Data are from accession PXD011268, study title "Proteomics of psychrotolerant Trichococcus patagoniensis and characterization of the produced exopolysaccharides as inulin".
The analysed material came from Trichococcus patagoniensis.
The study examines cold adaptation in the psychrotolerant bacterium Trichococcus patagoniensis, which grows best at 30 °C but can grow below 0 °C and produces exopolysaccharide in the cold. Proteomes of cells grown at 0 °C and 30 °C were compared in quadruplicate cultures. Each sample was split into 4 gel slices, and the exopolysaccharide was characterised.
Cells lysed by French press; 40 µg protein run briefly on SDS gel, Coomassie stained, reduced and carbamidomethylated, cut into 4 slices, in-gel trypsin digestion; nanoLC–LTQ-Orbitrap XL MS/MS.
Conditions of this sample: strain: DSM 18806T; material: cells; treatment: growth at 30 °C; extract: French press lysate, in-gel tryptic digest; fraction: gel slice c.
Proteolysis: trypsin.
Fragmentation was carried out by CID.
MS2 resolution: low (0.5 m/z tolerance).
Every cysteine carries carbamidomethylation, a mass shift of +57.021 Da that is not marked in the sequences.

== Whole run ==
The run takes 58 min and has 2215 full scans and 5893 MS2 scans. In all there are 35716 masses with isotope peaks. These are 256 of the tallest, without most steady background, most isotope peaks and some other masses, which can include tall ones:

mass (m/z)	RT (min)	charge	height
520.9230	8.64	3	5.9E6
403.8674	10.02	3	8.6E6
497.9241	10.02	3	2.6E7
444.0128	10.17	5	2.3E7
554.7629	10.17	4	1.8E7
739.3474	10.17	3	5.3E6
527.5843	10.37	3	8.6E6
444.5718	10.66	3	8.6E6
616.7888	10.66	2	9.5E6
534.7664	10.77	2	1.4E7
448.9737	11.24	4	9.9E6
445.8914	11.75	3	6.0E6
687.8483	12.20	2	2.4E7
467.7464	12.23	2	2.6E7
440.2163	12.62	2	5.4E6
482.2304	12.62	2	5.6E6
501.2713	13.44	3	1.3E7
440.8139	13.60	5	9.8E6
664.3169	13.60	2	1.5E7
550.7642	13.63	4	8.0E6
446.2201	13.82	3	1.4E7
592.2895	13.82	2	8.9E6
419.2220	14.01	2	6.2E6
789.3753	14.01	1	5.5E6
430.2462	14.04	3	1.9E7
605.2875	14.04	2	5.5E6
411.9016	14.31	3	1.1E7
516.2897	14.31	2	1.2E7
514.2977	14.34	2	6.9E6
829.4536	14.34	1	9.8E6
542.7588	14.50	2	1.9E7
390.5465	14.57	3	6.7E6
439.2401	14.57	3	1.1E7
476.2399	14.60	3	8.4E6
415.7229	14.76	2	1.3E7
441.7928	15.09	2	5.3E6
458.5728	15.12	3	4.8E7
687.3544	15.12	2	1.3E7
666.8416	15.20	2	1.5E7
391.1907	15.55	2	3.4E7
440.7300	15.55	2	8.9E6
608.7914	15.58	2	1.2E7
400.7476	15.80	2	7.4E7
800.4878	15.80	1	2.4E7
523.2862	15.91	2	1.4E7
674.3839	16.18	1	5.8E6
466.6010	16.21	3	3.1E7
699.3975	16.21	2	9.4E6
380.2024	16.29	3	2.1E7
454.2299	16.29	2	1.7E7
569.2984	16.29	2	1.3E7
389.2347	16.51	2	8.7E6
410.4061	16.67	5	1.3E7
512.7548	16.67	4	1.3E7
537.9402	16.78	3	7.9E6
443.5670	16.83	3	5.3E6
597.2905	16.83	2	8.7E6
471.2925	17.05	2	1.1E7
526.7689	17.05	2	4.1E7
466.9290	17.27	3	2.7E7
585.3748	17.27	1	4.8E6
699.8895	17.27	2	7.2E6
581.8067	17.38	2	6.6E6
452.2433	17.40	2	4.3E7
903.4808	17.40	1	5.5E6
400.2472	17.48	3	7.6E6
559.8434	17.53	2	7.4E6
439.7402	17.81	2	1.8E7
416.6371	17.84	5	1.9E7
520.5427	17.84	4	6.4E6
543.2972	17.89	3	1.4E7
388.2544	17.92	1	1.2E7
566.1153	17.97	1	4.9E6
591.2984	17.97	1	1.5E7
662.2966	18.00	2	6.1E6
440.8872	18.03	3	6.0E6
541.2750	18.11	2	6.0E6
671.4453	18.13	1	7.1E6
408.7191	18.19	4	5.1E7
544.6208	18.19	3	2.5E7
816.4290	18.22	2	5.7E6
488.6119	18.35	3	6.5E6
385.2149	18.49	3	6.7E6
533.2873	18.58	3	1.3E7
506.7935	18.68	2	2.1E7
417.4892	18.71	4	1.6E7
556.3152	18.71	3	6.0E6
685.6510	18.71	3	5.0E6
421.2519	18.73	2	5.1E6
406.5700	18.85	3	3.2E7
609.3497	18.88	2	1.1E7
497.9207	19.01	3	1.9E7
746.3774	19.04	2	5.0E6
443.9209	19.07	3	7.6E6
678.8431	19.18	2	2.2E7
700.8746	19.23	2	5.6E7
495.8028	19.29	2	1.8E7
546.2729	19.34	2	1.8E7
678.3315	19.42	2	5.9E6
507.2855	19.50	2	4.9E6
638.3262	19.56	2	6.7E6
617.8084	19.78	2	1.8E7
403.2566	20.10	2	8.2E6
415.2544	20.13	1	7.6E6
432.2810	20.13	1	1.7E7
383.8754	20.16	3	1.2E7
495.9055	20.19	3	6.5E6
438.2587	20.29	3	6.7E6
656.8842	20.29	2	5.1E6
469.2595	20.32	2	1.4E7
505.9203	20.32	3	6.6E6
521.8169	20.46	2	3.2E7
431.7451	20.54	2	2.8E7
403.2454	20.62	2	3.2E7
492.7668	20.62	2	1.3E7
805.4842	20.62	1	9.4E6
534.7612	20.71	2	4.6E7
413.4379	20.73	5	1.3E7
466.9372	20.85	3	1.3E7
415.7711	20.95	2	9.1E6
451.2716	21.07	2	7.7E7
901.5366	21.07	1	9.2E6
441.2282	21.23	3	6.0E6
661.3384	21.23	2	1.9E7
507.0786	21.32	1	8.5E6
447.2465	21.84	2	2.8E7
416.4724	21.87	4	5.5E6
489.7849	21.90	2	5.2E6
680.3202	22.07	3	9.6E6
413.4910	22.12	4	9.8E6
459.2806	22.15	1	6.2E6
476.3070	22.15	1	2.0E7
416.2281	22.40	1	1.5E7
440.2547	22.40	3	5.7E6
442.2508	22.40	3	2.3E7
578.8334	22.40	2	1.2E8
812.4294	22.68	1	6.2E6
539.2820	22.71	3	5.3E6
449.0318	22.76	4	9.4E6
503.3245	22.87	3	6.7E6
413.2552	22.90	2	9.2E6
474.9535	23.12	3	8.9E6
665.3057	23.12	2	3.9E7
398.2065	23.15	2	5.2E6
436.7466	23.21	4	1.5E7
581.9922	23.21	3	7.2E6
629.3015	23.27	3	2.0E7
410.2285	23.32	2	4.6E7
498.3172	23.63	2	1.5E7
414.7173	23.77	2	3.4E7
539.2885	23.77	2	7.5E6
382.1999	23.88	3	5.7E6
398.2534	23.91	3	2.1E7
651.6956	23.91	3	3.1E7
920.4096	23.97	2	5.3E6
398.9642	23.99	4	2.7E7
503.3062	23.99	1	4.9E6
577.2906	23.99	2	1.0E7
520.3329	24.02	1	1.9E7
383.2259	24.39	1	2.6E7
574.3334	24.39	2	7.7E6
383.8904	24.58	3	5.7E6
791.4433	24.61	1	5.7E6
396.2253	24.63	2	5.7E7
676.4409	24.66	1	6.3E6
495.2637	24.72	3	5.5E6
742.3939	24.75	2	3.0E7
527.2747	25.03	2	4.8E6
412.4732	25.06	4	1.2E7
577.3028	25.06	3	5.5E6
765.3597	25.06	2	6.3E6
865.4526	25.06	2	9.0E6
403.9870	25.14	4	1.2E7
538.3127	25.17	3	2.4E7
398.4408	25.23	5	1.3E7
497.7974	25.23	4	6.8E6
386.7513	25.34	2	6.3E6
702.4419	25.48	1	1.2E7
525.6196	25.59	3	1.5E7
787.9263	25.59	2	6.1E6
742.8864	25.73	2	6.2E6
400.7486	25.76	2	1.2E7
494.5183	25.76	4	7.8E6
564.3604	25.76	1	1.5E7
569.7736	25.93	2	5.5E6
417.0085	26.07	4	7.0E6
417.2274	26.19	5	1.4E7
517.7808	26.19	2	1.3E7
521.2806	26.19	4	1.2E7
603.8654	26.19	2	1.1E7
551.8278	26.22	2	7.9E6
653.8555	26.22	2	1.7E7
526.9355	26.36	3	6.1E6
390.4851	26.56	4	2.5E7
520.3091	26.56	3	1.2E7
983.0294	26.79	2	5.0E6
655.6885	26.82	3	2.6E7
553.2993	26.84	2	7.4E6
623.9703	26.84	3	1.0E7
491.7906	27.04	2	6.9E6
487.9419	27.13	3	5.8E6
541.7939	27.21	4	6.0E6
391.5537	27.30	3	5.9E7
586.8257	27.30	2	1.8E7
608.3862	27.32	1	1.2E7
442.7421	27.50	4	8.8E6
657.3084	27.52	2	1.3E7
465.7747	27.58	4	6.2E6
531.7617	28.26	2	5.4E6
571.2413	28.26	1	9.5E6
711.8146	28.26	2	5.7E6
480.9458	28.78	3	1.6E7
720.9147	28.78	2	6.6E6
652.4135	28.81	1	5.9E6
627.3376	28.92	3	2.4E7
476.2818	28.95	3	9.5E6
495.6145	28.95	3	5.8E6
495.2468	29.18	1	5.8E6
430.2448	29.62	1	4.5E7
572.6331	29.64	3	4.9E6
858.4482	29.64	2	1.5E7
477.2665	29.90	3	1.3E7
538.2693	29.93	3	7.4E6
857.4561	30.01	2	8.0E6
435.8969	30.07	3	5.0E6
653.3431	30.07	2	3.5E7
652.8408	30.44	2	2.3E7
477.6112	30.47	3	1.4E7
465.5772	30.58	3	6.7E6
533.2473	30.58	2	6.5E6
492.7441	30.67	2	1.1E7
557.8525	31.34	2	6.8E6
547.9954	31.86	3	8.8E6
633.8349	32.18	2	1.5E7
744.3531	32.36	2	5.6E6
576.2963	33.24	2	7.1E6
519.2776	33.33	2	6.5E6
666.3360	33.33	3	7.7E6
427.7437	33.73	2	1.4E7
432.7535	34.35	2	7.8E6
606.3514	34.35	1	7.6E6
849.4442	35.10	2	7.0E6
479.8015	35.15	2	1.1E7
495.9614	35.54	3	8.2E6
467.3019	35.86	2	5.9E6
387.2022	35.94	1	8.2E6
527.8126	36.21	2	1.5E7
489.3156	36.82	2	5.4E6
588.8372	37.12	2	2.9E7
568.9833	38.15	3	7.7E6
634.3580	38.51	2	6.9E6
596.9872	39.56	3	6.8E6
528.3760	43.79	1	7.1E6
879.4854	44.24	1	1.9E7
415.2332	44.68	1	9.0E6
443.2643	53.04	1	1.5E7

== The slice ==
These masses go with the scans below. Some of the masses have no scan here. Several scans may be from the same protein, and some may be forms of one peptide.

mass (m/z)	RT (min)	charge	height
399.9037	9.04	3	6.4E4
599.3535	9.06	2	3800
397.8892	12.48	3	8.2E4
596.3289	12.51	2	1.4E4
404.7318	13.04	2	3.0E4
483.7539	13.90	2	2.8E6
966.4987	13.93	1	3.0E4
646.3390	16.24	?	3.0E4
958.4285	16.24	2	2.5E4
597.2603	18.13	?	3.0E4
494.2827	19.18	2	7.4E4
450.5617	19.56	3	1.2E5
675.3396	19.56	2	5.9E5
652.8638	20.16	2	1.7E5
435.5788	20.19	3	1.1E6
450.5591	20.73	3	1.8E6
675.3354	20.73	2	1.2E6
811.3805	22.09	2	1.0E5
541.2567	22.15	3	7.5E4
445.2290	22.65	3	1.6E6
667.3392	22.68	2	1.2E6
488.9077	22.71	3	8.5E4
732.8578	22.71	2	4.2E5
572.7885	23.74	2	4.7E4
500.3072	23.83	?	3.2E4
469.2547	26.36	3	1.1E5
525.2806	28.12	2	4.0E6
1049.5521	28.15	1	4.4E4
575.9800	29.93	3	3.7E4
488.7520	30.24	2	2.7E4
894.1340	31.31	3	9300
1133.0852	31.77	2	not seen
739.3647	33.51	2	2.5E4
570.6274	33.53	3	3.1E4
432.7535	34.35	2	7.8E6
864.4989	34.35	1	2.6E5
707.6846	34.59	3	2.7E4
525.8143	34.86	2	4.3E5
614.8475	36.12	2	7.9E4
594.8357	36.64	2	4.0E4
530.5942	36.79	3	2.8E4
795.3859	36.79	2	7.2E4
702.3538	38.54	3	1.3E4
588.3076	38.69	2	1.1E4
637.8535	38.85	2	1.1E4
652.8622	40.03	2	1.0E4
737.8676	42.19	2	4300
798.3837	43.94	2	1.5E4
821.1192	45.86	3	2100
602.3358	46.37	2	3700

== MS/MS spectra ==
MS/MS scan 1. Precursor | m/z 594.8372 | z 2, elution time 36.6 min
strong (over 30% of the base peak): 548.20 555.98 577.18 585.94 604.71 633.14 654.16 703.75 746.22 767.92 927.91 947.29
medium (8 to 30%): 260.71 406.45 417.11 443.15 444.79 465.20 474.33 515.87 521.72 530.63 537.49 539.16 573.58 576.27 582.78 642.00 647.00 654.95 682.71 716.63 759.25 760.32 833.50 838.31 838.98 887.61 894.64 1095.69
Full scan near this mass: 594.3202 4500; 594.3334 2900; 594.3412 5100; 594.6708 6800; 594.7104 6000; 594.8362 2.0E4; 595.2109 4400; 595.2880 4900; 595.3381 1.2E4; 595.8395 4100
Peaks accounted for:
y5 633.14
precursor-18^2+ 585.94
b6 555.98
y8 947.29
y6 746.22
y8^2+ 474.33
y9^2+ 530.63
b6-17 539.16
y7^2+ 417.11
b5 443.15
y8-18^2+ 465.20
Possible peptides:
#1 GAINSIPLEFK (secure)
Protein: Lactaldehyde reductase (C8U37_110110, A0A2T5IK45)

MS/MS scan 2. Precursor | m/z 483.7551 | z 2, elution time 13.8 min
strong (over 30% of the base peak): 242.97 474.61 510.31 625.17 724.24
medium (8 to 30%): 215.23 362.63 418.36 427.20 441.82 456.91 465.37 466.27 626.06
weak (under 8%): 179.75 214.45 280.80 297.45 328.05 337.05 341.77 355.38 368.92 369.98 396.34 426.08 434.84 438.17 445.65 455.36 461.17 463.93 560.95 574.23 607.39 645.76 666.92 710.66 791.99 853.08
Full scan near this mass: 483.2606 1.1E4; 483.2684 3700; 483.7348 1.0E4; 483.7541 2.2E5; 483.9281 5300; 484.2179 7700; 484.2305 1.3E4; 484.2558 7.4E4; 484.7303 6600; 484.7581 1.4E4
Peaks accounted for:
y6 724.24
y4 510.31
y5 625.17
precursor-18^2+ 474.61
b2 242.97
y6^2+ 362.63
b4 456.91
y7-18^2+ 418.36
a2 215.23
y7^2+ 427.20
y5 isotope 626.06
Possible peptides:
#1 LEVDPTHR (secure)
Protein: L-rhamnulose 1-phosphate aldolase (C8U37_110109, A0A2T5IK56)

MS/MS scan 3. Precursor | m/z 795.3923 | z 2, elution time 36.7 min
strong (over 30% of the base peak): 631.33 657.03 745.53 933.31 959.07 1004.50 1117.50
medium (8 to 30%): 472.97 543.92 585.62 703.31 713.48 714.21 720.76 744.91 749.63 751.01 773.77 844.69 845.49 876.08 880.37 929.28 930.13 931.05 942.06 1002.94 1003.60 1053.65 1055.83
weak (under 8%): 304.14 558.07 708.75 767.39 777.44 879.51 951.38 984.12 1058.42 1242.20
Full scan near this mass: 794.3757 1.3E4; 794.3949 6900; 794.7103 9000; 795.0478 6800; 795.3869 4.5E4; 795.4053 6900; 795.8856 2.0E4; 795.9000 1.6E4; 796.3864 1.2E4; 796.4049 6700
Peaks accounted for:
y8 933.31
b6 657.03
y9 1004.50
b9 959.07
y10 1117.50
y5 631.33
y6 745.53
b4 472.97
b7 714.21
y7 876.08
a5 558.07
y2 304.14
Possible peptides:
#1 IDMIIAGMNPTEER (secure)
Protein: Amino acid ABC transporter substrate-binding protein (PAAT family) (C8U37_11459, A0A2T5IHJ0)

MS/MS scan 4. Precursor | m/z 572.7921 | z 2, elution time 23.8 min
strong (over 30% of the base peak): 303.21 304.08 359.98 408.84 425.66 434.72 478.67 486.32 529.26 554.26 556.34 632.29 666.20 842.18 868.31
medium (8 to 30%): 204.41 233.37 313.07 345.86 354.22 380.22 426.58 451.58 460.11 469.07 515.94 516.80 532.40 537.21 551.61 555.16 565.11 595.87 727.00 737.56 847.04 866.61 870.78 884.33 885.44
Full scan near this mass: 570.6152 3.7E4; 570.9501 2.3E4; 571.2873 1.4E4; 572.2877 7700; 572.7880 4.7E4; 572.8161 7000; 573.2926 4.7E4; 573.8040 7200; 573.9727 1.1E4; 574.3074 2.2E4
Peaks accounted for:
y7^2+ 434.72
y7 868.31
y2 303.21
b7 842.18
y5 666.20
a3 380.22
y4 565.11
Possible peptides:
#1 IYMATFDKR (probable)
Protein: L-rhamnulose 1-phosphate aldolase (C8U37_110109, A0A2T5IK56)

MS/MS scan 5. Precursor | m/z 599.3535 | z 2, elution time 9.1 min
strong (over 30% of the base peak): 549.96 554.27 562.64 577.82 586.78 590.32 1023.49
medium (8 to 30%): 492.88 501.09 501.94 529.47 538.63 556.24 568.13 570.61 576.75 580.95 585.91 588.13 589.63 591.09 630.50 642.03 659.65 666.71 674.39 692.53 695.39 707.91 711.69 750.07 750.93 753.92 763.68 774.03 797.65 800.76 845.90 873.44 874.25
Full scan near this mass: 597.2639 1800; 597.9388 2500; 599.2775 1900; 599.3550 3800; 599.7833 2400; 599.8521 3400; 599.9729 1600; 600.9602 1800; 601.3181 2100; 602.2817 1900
Peaks accounted for:
y10^2+ 549.96
precursor-18^2+ 590.32
b10 1023.49
y8 873.44
y6 630.50
y8 isotope 874.25
b5 568.13
Possible peptides:
#1 VPKDKAEAIAR (probable)
Protein: Amino acid ABC transporter ATP-binding protein (PAAT family) (C8U37_11458, A0A2T5IHL4)

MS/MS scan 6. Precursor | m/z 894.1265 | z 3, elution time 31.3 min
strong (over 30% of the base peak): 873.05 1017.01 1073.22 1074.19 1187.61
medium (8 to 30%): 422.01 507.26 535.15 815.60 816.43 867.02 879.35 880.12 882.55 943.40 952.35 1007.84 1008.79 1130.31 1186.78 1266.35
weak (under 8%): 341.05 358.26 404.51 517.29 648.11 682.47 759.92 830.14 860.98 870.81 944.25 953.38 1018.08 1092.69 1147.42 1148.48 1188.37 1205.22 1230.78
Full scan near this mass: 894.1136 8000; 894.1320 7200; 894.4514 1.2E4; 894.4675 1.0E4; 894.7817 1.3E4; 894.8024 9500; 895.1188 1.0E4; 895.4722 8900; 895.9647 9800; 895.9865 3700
Peaks accounted for:
y18^2+ 1017.01
y19^2+ 1073.22
y21^2+ 1187.61
y17^2+ or b17-18^2+ 952.35
y20^2+ 1130.31
b4 535.15
y16-18^2+ or y16-17^2+ 879.35
a4 507.26
y17-18^2+ 943.40
b3 422.01
b5 648.11
y9 1092.69
b4-18 517.29
Possible peptides:
#1 CM(+15.99)NLLEEPTSGKVIFEGQEINKK (probable)
Protein: Amino acid ABC transporter ATP-binding protein (PAAT family) (C8U37_11458, A0A2T5IHL4)

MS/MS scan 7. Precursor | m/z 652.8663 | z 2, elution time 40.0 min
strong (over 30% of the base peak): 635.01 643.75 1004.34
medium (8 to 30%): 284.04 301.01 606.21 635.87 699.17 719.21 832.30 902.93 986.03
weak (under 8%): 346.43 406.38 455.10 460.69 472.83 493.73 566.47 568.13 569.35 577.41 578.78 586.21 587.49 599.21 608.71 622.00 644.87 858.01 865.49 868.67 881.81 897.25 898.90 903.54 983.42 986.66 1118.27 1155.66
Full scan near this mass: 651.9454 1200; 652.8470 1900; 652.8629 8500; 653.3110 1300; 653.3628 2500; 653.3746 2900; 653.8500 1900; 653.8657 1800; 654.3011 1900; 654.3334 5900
Peaks accounted for:
precursor-18^2+ 643.75
y10 1004.34
y7 719.21
y6 606.21
b6 699.17
b2 301.01
b2-17 284.04
y8 832.30
y9 903.54
b5-18 568.13
b4-18 455.10
b4 472.83
b9-17 983.42
b5 586.21
Possible peptides:
#1 WNTAILSLTTGK (secure)
Protein: Amino acid ABC transporter substrate-binding protein (PAAT family) (C8U37_11459, A0A2T5IHJ0)

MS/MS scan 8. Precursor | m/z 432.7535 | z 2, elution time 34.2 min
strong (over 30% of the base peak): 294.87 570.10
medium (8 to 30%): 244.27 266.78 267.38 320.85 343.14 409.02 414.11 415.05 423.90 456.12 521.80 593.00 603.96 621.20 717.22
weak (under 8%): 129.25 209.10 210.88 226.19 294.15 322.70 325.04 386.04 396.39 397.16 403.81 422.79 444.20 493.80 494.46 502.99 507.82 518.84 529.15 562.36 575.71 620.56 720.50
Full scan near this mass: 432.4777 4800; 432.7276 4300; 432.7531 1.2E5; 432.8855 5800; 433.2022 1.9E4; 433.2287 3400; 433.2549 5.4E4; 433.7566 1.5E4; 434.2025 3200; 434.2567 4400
Peaks accounted for:
y5 570.10
b2 294.87
b5 621.20
a2 266.78
y6 717.22
y3 343.14
precursor-18^2+ 423.90
b3 409.02
y4 456.12
y3-18 325.04
Possible peptides:
#1 FFNIVPK (secure)
Protein: L-rhamnulose 1-phosphate aldolase (C8U37_110109, A0A2T5IK56)

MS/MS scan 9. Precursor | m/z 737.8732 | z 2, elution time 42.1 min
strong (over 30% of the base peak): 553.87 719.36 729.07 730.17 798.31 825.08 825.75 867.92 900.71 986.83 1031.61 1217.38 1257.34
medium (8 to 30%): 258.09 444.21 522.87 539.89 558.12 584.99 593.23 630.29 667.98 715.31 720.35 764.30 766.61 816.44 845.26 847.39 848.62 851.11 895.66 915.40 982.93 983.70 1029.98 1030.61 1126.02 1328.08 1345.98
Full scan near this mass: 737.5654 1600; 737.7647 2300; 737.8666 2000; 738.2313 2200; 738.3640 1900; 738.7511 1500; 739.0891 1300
Peaks accounted for:
y11 1217.38
b7-18 798.31
y7 730.17
precursor-18^2+ 729.07
b11 1257.34
y9 1031.61
y8 845.26
y4 444.21
y5 558.12
b5 630.29
b2 258.09
Possible peptides:
#1 AWADWDATNLIAK (secure)
Protein: S-formylglutathione hydrolase (C8U37_10427, A0A2T5INM6)

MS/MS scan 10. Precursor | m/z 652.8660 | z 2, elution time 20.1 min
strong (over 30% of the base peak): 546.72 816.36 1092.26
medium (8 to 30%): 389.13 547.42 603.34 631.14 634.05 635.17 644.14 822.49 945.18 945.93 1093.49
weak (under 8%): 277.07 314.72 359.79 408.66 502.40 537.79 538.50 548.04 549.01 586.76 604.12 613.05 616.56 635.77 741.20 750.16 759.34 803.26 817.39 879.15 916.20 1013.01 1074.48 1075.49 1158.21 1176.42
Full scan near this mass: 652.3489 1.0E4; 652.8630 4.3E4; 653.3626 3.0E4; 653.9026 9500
Peaks accounted for:
y9^2+ 546.72
y9 1092.26
y7 816.36
y10^2+ 603.34
y8 945.18
y3 389.13
y5 631.14
b7 803.26
b8 916.20
y4 502.40
y7 isotope 817.39
y6 759.34
y9-18 1074.48
y7^2+ 408.66
y6-18 741.20
Possible peptides:
#1 VIFEGQEINKK (secure)
Protein: Amino acid ABC transporter ATP-binding protein (PAAT family) (C8U37_11458, A0A2T5IHL4)

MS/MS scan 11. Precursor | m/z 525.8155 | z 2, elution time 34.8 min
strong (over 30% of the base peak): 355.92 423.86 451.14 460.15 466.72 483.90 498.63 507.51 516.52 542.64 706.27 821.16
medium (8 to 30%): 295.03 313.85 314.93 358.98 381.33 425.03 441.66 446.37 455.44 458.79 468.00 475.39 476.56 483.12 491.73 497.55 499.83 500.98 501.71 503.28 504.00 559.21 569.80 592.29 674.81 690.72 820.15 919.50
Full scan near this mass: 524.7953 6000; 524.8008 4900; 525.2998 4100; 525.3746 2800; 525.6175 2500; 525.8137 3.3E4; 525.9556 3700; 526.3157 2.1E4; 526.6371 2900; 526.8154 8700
Peaks accounted for:
b8^2+ 460.15
y7 821.16
y6 706.27
precursor-18^2+ 516.52
y8^2+ 475.39
b7 820.15
b8 919.50
y3 358.98
y5 559.21
Possible peptides:
#1 TKDFLSKVL (secure)
Protein: Amino acid ABC transporter ATP-binding protein (PAAT family) (C8U37_11458, A0A2T5IHL4)

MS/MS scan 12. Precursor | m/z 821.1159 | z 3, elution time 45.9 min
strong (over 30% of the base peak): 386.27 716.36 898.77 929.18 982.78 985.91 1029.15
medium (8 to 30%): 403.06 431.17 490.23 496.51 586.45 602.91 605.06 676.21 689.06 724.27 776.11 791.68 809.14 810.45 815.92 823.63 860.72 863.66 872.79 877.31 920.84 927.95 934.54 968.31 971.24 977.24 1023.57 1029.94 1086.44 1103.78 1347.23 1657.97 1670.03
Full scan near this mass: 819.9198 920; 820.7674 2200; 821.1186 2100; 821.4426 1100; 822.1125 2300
Peaks accounted for: none made
Possible peptides: unknown

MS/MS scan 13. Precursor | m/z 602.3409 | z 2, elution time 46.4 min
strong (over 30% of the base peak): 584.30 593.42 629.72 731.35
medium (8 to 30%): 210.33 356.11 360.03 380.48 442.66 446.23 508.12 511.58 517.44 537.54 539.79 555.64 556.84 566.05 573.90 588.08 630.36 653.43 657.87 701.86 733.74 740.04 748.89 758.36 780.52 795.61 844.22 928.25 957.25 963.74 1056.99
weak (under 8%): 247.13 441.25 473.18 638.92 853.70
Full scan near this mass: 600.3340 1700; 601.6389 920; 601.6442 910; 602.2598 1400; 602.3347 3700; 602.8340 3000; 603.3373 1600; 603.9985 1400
Peaks accounted for:
y7 731.35
precursor-18^2+ 593.42
y8 844.22
y9 957.25
y4 446.23
b7 758.36
b9 928.25
b3 360.03
y6 630.36
b2 247.13
b4 473.18
Possible peptides:
#1 MDILTIAGLEK (secure)
Protein: ABC-2 type transport system ATP-binding protein (C8U37_11432, A0A2T5IHG8)

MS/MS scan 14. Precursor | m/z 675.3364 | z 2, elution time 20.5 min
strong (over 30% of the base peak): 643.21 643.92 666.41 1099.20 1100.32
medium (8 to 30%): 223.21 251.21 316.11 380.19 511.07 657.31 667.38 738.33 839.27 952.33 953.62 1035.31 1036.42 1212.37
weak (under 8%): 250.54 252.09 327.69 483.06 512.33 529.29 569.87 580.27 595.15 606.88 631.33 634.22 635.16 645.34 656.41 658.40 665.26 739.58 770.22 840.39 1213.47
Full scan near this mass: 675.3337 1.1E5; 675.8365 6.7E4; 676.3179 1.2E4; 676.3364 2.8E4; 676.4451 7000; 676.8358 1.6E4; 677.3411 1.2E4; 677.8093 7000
Peaks accounted for:
y10 1099.20
y10 isotope 1100.32
precursor-18^2+ 666.41
y8 839.27
y9 952.33
b2 251.21
b4 511.07
a2 223.21
b3-18 380.19
y7 738.33
y11 1212.37
a4 483.06
y5 580.27
y8 isotope 840.39
b6-18 665.26
y11^2+ 606.88
b7 770.22
b5-17 595.15
Possible peptides:
#1 HIM(+15.99)ITASGSNFR (secure)
Protein: L-rhamnulose 1-phosphate aldolase (C8U37_110109, A0A2T5IK56)

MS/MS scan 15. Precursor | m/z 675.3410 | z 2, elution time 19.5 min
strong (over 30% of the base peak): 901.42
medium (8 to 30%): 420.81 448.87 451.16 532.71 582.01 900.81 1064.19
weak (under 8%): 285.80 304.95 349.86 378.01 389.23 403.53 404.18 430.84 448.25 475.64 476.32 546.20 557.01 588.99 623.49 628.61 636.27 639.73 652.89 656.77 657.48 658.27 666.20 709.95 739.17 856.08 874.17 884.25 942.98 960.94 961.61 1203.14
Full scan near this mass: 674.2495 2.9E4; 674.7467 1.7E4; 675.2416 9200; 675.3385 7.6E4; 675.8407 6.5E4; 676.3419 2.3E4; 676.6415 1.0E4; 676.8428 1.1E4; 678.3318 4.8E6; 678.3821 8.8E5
Peaks accounted for:
y9 901.42
y10^2+ 532.71
y10 1064.19
y9^2+ 451.16
b4 448.87
a4 420.81
y11^2+ 582.01
b8 874.17
b3 285.80
b12 1203.14
y9-17 884.25
b5 546.20
precursor-18^2+ 666.20
y12^2+ 639.73
b4-18 430.84
y6 588.99
Possible peptides:
#1 ADVYPQSLSGGQK (secure)
Protein: Amino acid ABC transporter ATP-binding protein (PAAT family) (C8U37_11458, A0A2T5IHL4)

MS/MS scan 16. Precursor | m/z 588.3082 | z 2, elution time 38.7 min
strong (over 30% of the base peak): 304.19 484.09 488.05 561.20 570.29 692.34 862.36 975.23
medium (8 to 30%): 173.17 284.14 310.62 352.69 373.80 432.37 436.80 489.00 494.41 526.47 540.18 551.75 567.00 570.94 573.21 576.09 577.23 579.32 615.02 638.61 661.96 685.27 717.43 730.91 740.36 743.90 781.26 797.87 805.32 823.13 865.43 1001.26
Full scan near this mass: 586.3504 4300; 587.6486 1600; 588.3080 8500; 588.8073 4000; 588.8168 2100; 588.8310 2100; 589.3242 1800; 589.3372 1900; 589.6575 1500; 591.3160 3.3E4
Peaks accounted for:
y5 692.34
y7 862.36
y8^2+ 488.05
b5 484.09
y4 561.20
y8 975.23
y2 304.19
precursor-18^2+ 579.32
b9 1001.26
a2 173.17
y6 805.32
Possible peptides:
#1 SLLGIMEQER (secure)
Protein: Uncharacterized protein (C8U37_10148, A0A2T5IQX6)

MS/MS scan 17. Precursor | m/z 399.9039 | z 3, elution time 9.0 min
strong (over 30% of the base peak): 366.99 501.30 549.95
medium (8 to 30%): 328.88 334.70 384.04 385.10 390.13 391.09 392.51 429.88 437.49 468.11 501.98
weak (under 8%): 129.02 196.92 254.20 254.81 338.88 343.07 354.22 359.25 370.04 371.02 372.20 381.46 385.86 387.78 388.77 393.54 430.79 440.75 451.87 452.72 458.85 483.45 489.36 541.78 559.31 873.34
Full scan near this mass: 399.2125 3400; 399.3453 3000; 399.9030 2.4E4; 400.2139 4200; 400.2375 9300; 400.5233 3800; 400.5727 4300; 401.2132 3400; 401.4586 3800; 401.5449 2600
Peaks accounted for:
y10^2+ 549.95
y10^3+ 366.99
y9^2+ 501.30
y9^3+ 334.70
y8^2+ 437.49
y9-18^3+ or y9-17^3+ 328.88
b7^2+ 385.10
y3 359.25
y8 873.34
y5 559.31
Possible peptides:
#1 VPKDKAEAIAR (secure)
Protein: Amino acid ABC transporter ATP-binding protein (PAAT family) (C8U37_11458, A0A2T5IHL4)

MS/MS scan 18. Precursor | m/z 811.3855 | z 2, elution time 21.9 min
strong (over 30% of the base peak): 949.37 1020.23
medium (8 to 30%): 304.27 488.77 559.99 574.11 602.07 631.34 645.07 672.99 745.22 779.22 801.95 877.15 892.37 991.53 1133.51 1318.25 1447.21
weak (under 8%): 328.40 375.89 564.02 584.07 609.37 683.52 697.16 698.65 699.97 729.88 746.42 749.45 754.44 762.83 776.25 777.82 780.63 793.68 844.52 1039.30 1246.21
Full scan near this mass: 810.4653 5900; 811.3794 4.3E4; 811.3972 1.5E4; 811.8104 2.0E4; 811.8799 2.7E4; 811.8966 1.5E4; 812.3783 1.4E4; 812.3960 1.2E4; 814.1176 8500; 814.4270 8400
Compared with scan 3, the neutral mass is about 31.99 Da heavier. Shared peaks include scan 3's y5 and y6. Moved by the same mass: that scan's b9 to 991.53.
Peaks accounted for:
y9 1020.23
y8 949.37
y10 1133.51
y7 892.37
b6 672.99
b5 602.07
b13 1447.21
y6 745.22
b4 488.77
y5 631.34
b12 1318.25
b8 877.15
precursor-18^2+ 801.95
b9 991.53
a6 645.07
a5 574.11
y11 1246.21
b3 375.89
b5-18 584.07
y12^2+ 697.16
y6 isotope 746.42
Possible peptides:
#1 IDM(+15.99)IIAGM(+15.99)NPTEER (secure)
Protein: Amino acid ABC transporter substrate-binding protein (PAAT family) (C8U37_11459, A0A2T5IHJ0)

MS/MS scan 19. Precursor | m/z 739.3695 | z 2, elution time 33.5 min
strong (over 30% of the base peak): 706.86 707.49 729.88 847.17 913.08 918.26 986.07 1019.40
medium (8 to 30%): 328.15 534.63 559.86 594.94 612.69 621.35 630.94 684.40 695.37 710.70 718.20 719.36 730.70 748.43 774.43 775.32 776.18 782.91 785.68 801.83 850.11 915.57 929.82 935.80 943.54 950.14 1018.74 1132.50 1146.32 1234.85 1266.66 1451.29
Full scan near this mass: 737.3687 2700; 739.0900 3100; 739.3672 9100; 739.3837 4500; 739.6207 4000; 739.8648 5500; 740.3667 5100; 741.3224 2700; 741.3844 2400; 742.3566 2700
Peaks accounted for:
precursor-18^2+ 729.88
y9 1019.40
y7 847.17
y8 918.26
b7-18 776.18
b3-18 328.15
y10 1132.50
Possible peptides:
#1 LTMLTAYDYSTAK (probable)
Protein: 3-methyl-2-oxobutanoate hydroxymethyltransferase (panB, A0A2T5IRD2)

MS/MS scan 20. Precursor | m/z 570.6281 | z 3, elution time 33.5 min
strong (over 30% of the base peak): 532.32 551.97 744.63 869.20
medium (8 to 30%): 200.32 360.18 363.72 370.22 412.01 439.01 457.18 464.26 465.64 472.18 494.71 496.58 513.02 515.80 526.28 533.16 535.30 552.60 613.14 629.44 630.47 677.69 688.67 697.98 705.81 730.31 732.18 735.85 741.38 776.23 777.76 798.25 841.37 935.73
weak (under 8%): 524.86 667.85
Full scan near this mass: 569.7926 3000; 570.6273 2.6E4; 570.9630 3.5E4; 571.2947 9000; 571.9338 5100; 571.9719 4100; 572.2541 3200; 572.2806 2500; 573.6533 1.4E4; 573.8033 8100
Peaks accounted for:
y13^3+ 532.32
y7 869.20
b12^2+ 744.63
b13^3+ 515.80
y12^2+ 741.38
y3 360.18
y11^2+ 677.69
y13^2+ 798.25
b7 841.37
y10^2+ or b5 613.14
Possible peptides:
#1 DLKKQEVYQAFHGF (secure)
Protein: Ribosomal RNA small subunit methyltransferase I (rsmI, A0A2T5IFR0)

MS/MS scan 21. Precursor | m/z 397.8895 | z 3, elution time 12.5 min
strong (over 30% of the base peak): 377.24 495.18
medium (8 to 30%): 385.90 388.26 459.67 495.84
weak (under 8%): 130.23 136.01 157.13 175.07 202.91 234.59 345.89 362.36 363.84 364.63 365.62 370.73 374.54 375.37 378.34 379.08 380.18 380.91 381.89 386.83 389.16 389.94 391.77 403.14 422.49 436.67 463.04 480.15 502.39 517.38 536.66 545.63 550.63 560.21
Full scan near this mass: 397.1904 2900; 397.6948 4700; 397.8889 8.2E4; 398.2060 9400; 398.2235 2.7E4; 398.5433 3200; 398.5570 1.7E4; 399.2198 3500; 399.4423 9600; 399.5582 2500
Peaks accounted for:
y10^2+ 495.18
y9^2+ 459.67
y5 502.39
y8^2+ 403.14
Possible peptides:
#1 TTAIM(+15.99)GVGAAKR (secure)
Protein: PiT family inorganic phosphate transporter (C8U37_105114, A0A2T5IN17)

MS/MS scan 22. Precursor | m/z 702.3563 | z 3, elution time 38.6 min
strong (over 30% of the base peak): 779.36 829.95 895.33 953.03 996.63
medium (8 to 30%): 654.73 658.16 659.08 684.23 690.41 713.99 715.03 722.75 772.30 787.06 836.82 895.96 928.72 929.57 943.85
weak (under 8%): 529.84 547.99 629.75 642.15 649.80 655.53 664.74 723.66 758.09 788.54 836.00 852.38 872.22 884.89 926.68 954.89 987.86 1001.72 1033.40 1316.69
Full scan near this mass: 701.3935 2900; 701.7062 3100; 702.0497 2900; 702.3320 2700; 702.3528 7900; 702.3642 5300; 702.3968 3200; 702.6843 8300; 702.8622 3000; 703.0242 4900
Peaks accounted for:
y17^2+ 953.03
y15^2+ 829.95
y18^2+ 996.63
y16^2+ 895.33
y14^2+ 779.36
y13-18^2+ 713.99
y9-17 929.57
y12^2+ 659.08
y13^2+ 722.75
y7-18 684.23
b7-17 772.30
y12 1316.69
y10 1033.40
y12-18^2+ 649.80
y18^3+ 664.74
Possible peptides:
#1 ISDMTIQPWSPFQAGNGKK (probable)
Protein: Putative oxidoreductase (C8U37_11191, A0A2T5IJK2)

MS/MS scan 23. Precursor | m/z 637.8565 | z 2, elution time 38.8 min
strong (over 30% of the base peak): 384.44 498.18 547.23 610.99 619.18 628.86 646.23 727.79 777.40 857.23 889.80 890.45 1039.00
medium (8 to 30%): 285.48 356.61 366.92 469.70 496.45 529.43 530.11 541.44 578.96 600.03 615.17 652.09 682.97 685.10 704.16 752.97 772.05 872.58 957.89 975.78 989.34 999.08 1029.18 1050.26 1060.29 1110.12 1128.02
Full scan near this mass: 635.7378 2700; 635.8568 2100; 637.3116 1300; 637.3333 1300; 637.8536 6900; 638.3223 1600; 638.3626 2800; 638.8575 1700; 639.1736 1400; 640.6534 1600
Peaks accounted for:
y7 777.40
y8 890.45
b5 498.18
y6 646.23
y5 547.23
precursor-18^2+ 628.86
b8 857.23
y10 1060.29
y9 989.34
b4-18 366.92
y5-17 530.11
Possible peptides:
#1 VDAVLMVETVAK (secure)
Protein: Amino acid ABC transporter substrate-binding protein (PAAT family) (C8U37_11459, A0A2T5IHJ0)

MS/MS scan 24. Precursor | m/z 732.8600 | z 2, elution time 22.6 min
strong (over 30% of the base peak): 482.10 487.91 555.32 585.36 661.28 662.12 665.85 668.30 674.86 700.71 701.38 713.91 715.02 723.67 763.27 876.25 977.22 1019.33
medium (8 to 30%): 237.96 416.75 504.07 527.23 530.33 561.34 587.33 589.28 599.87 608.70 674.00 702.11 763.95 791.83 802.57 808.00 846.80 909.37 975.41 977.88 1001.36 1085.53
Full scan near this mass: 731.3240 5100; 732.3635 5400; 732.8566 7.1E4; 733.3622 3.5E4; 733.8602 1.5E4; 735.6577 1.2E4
Peaks accounted for:
y9 977.22
y7 763.27
y8 876.25
b5 487.91
precursor-18^2+ 723.67
y6 662.12
b10 1019.33
b6 589.28
b4 416.75
y12-18^2+ 608.70
b7 702.11
b10-18 1001.36
Possible peptides:
#1 TEDAATITSEDALK (probable)
Protein: Amino acid ABC transporter substrate-binding protein (PAAT family) (C8U37_11459, A0A2T5IHJ0)

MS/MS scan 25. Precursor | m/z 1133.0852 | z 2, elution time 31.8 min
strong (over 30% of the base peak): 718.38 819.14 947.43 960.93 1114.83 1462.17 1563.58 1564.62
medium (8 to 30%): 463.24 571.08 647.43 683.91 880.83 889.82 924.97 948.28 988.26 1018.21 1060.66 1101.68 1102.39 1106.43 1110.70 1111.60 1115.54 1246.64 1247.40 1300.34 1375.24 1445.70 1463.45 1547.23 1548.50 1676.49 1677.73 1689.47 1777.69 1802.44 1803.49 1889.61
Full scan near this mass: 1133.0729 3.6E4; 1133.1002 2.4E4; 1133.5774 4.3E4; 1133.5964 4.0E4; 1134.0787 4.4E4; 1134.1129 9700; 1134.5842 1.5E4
Compared with scan 24, the neutral mass is about 800.45 Da heavier. Moved by the same mass: scan 24's y7 to 1563.58 (y15 here), y8 to 1676.49 (y16 here), y9 to 1777.69 (y17 here).
Peaks accounted for:
y15 1563.58
y15 isotope 1564.62
y8 819.14
y19^2+ 960.93
y9 947.43
y7 718.38
y17 1777.69
b18 1802.44
y10 1060.66
y18^2+ 924.97
y6 647.43
b19 1889.61
y9 isotope 948.28
y20^2+ 1018.21
b13-18 1300.34
y4 463.24
y12 1246.64
y16 1676.49
b17 1689.47
b7-18 683.91
b18 isotope 1803.49
b6-18 571.08
Possible peptides:
#1 TEDAATITSEDALKTAALSTQK (secure)
Protein: Amino acid ABC transporter substrate-binding protein (PAAT family) (C8U37_11459, A0A2T5IHJ0)

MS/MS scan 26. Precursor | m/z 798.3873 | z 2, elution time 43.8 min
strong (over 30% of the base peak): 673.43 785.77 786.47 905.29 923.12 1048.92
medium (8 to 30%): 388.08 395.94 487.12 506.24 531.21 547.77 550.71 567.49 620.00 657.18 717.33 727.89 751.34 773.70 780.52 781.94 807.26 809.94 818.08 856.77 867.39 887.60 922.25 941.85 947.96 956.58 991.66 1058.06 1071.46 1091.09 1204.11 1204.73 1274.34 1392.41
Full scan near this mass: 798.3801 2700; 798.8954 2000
Peaks accounted for:
y7 673.43
b8 923.12
y8 786.47
b8-18 905.29
y11 1071.46
b13 1392.41
b7 809.94
y10 956.58
b10 1091.09
y5-18 487.12
Possible peptides:
#1 DM(+15.99)DFDGLIPALSTGK (secure)
Protein: Amino acid ABC transporter substrate-binding protein (PAAT family) (C8U37_11459, A0A2T5IHJ0)

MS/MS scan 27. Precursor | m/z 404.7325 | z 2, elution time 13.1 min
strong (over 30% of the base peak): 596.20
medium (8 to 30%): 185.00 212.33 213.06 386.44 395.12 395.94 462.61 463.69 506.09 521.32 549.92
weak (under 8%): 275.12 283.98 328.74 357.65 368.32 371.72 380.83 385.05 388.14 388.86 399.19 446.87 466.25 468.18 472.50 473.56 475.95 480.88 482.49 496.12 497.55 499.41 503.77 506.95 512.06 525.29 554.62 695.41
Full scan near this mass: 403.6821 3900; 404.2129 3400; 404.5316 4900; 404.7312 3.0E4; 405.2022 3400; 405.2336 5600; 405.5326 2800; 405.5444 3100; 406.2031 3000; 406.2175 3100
Peaks accounted for:
y6 596.20
b2 213.06
precursor-18^2+ 395.94
a2 185.00
y7 695.41
b3 283.98
y5 525.29
y3 275.12
Possible peptides:
#1 IVAYSGAK (secure)
Protein: NAD(P)-dependent dehydrogenase (Short-subunit alcohol dehydrogenase family) (C8U37_10377, A0A2T5IPD9)

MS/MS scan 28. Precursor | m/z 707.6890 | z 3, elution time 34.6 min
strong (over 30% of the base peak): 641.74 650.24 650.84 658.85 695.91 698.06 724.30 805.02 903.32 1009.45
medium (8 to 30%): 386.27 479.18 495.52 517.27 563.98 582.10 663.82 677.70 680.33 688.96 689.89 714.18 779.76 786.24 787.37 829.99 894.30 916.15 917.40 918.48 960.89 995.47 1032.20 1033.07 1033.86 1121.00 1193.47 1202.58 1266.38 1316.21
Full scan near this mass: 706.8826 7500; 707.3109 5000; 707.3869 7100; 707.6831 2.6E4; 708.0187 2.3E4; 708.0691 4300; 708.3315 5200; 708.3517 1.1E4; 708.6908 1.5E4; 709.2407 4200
Compared with scan 22, this peptide measures about 16.00 Da heavier. The peaks in common include scan 22's y12, y12^2+, y14^2+ and y15^2+. Moved by the same mass, divided by the ion's charge: that scan's y16^2+ to 903.32, y17^2+ to 960.89.
Peaks accounted for:
y12^2+ 658.85
b7 805.02
y16^2+ 903.32
y15^2+ 829.99
y17^2+ 960.89
b5 563.98
y16-18^2+ 894.30
y14^2+ 779.76
y10^2+ 517.27
y12 1316.21
Possible peptides:
#1 ISDM(+15.99)TIQPWSPFQAGNGKK (probable)
Protein: Putative oxidoreductase (C8U37_11191, A0A2T5IJK2)

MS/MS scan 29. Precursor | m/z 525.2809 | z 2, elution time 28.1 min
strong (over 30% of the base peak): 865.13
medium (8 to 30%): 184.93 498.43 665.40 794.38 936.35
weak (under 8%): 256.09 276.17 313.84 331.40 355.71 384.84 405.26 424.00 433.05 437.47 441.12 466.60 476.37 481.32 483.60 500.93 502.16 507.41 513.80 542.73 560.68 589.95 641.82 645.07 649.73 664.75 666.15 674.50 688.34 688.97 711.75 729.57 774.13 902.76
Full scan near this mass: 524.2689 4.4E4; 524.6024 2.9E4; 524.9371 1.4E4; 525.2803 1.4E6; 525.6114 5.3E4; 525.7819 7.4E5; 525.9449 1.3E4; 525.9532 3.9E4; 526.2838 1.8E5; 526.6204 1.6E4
Peaks accounted for:
y7 865.13
y5 665.40
y8 936.35
y6 794.38
b2 184.93
b6 645.07
b7 774.13
b3 256.09
y2 276.17
Possible peptides:
#1 IAAEFLEEK (secure)
Protein: Purine nucleoside phosphorylase (C8U37_10758, A0A2T5ILJ2)

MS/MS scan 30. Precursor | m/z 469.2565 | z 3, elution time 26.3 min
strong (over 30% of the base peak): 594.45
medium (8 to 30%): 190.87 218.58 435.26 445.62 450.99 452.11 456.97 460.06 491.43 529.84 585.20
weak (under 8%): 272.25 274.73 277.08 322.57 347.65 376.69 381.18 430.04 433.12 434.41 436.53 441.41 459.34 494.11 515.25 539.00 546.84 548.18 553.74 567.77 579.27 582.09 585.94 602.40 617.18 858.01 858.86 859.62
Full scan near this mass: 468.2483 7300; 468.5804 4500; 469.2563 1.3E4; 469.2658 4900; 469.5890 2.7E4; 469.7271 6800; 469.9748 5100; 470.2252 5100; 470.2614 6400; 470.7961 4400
Peaks accounted for:
y10^2+ 594.45
y9^2+ 529.84
y3 435.26
y3^2+ 218.58
y11^3+ 445.62
b10^2+ 567.77
y2 272.25
Possible peptides:
#1 AFEAKPDVLYPR (secure)
Protein: PRiA4b ORF-3-like protein (C8U37_12817, A0A2T5I9I7)

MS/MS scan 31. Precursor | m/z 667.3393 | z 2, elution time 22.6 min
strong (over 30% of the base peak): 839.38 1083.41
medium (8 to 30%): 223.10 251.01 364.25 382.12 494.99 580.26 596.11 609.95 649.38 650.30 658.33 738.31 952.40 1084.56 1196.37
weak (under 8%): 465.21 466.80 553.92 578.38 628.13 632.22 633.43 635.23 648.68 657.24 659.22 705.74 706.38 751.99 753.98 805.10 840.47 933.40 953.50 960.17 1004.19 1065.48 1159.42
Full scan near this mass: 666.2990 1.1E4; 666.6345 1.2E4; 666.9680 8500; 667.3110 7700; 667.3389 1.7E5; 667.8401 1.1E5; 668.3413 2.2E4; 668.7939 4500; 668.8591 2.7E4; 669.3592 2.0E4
Compared with scan 14, the neutral mass is about 15.99 Da lighter. Recurring here: scan 14's b2, y5, y7, y8 and y9. Moved by the same mass: that scan's b4 to 494.99, y10 to 1083.41, y11 to 1196.37.
Peaks accounted for:
y10 1083.41
y8 839.38
b2 251.01
y9 952.40
b3-18 364.25
y10 isotope 1084.56
precursor-18^2+ 658.33
b6-18 or y6-18 649.38
y7 738.31
a2 223.10
b4 494.99
y11 1196.37
b5 596.11
b3 382.12
y5 580.26
y9 isotope 953.50
y8 isotope 840.47
b11 1159.42
b5-18 578.38
y10-18 1065.48
Possible peptides:
#1 HIMITASGSNFR (secure)
Protein: L-rhamnulose 1-phosphate aldolase (C8U37_110109, A0A2T5IK56)

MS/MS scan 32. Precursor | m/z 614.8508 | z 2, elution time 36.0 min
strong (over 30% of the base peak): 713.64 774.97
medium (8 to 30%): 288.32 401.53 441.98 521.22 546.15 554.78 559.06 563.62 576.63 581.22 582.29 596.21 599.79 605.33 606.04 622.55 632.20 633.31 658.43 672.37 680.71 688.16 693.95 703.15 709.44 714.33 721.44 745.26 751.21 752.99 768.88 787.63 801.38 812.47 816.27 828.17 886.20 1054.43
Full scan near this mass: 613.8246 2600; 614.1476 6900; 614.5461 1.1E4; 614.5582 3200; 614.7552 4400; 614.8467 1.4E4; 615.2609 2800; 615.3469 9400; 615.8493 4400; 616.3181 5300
Peaks accounted for:
y7 787.63
precursor-18^2+ 606.04
y3 401.53
b10 1054.43
y6 658.43
b6 672.37
y2 288.32
Possible peptides:
#1 DNIVETVGIIR (secure)
Protein: L-rhamnulose 1-phosphate aldolase (C8U37_110109, A0A2T5IK56)

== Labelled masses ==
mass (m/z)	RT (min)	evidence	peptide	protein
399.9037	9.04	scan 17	VPKDKAEAIAR	Amino acid ABC transporter ATP-binding protein (PAAT family) (A0A2T5IHL4)
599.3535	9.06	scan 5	VPKDKAEAIAR	Amino acid ABC transporter ATP-binding protein (PAAT family) (A0A2T5IHL4)
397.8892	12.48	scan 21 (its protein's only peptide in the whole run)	TTAIM(+15.99)GVGAAKR	PiT family inorganic phosphate transporter (A0A2T5IN17) (rests on one peptide)
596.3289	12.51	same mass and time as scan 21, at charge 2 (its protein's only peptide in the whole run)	TTAIM(+15.99)GVGAAKR	PiT family inorganic phosphate transporter (A0A2T5IN17) (rests on one peptide)
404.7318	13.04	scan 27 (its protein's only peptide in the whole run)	IVAYSGAK	NAD(P)-dependent dehydrogenase (Short-subunit alcohol dehydrogenase family) (A0A2T5IPD9) (rests on one peptide)
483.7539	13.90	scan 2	LEVDPTHR	L-rhamnulose 1-phosphate aldolase (A0A2T5IK56)
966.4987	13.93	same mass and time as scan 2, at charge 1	LEVDPTHR	L-rhamnulose 1-phosphate aldolase (A0A2T5IK56)
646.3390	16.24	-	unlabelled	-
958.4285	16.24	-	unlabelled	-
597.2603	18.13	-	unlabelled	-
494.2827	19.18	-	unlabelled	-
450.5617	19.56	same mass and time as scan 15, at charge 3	ADVYPQSLSGGQK	Amino acid ABC transporter ATP-binding protein (PAAT family) (A0A2T5IHL4)
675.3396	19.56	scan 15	ADVYPQSLSGGQK	Amino acid ABC transporter ATP-binding protein (PAAT family) (A0A2T5IHL4)
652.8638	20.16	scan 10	VIFEGQEINKK	Amino acid ABC transporter ATP-binding protein (PAAT family) (A0A2T5IHL4)
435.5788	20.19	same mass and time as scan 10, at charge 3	VIFEGQEINKK	Amino acid ABC transporter ATP-binding protein (PAAT family) (A0A2T5IHL4)
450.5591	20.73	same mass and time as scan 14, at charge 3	HIM(+15.99)ITASGSNFR	L-rhamnulose 1-phosphate aldolase (A0A2T5IK56)
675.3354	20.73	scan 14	HIM(+15.99)ITASGSNFR	L-rhamnulose 1-phosphate aldolase (A0A2T5IK56)
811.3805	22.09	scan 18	IDM(+15.99)IIAGM(+15.99)NPTEER	Amino acid ABC transporter substrate-binding protein (PAAT family) (A0A2T5IHJ0)
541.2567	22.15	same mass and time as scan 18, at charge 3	IDM(+15.99)IIAGM(+15.99)NPTEER	Amino acid ABC transporter substrate-binding protein (PAAT family) (A0A2T5IHJ0)
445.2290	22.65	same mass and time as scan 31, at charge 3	HIMITASGSNFR	L-rhamnulose 1-phosphate aldolase (A0A2T5IK56)
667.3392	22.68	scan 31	HIMITASGSNFR	L-rhamnulose 1-phosphate aldolase (A0A2T5IK56)
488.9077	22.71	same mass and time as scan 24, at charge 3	TEDAATITSEDALK	Amino acid ABC transporter substrate-binding protein (PAAT family) (A0A2T5IHJ0)
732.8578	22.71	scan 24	TEDAATITSEDALK	Amino acid ABC transporter substrate-binding protein (PAAT family) (A0A2T5IHJ0)
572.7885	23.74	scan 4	IYMATFDKR	L-rhamnulose 1-phosphate aldolase (A0A2T5IK56)
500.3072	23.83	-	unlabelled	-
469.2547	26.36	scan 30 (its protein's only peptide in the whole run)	AFEAKPDVLYPR	PRiA4b ORF-3-like protein (A0A2T5I9I7) (rests on one peptide)
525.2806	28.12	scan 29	IAAEFLEEK	Purine nucleoside phosphorylase (A0A2T5ILJ2)
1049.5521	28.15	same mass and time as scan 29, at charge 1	IAAEFLEEK	Purine nucleoside phosphorylase (A0A2T5ILJ2)
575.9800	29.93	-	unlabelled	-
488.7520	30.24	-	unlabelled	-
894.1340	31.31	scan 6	CM(+15.99)NLLEEPTSGKVIFEGQEINKK	Amino acid ABC transporter ATP-binding protein (PAAT family) (A0A2T5IHL4)
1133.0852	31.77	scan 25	TEDAATITSEDALKTAALSTQK	Amino acid ABC transporter substrate-binding protein (PAAT family) (A0A2T5IHJ0)
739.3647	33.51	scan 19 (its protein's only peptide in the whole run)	LTMLTAYDYSTAK	panB (rests on one peptide)
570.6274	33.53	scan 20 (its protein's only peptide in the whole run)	DLKKQEVYQAFHGF	rsmI (rests on one peptide)
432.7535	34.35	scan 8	FFNIVPK	L-rhamnulose 1-phosphate aldolase (A0A2T5IK56)
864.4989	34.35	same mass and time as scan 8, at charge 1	FFNIVPK	L-rhamnulose 1-phosphate aldolase (A0A2T5IK56)
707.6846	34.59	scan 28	ISDM(+15.99)TIQPWSPFQAGNGKK	Putative oxidoreductase (A0A2T5IJK2)
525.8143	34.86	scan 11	TKDFLSKVL	Amino acid ABC transporter ATP-binding protein (PAAT family) (A0A2T5IHL4)
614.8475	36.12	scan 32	DNIVETVGIIR	L-rhamnulose 1-phosphate aldolase (A0A2T5IK56)
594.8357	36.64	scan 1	GAINSIPLEFK	Lactaldehyde reductase (A0A2T5IK45)
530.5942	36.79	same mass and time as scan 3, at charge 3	IDMIIAGMNPTEER	Amino acid ABC transporter substrate-binding protein (PAAT family) (A0A2T5IHJ0)
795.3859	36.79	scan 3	IDMIIAGMNPTEER	Amino acid ABC transporter substrate-binding protein (PAAT family) (A0A2T5IHJ0)
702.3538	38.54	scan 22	ISDMTIQPWSPFQAGNGKK	Putative oxidoreductase (A0A2T5IJK2)
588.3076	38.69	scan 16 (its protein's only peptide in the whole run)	SLLGIMEQER	Uncharacterized protein (A0A2T5IQX6) (rests on one peptide)
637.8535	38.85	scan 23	VDAVLMVETVAK	Amino acid ABC transporter substrate-binding protein (PAAT family) (A0A2T5IHJ0)
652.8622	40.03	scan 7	WNTAILSLTTGK	Amino acid ABC transporter substrate-binding protein (PAAT family) (A0A2T5IHJ0)
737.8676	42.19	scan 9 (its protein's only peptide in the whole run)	AWADWDATNLIAK	S-formylglutathione hydrolase (A0A2T5INM6) (rests on one peptide)
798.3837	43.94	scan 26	DM(+15.99)DFDGLIPALSTGK	Amino acid ABC transporter substrate-binding protein (PAAT family) (A0A2T5IHJ0)
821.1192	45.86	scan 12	unlabelled	-
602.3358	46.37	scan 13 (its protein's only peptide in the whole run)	MDILTIAGLEK	ABC-2 type transport system ATP-binding protein (A0A2T5IHG8) (rests on one peptide)

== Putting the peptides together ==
- Scans 2, 4, 8, 14, 31 and 32: 5 peptides of L-rhamnulose 1-phosphate aldolase (C8U37_110109, A0A2T5IK56). These scans cover residues 67-78, 82-92, 125-132, 232-240 and 256-262 of its 268 residues.
- Scans 3, 7, 18, 23, 24, 25 and 26: 6 peptides of Amino acid ABC transporter substrate-binding protein (PAAT family) (C8U37_11459, A0A2T5IHJ0). These scans cover residues 98-126, 147-168 and 191-214 of its 282 residues.
- Scans 5, 6, 10, 11, 15 and 17: 5 peptides of Amino acid ABC transporter ATP-binding protein (PAAT family) (C8U37_11458, A0A2T5IHL4). These scans cover residues 46-68, 108-118, 130-142 and 232-240 of its 240 residues.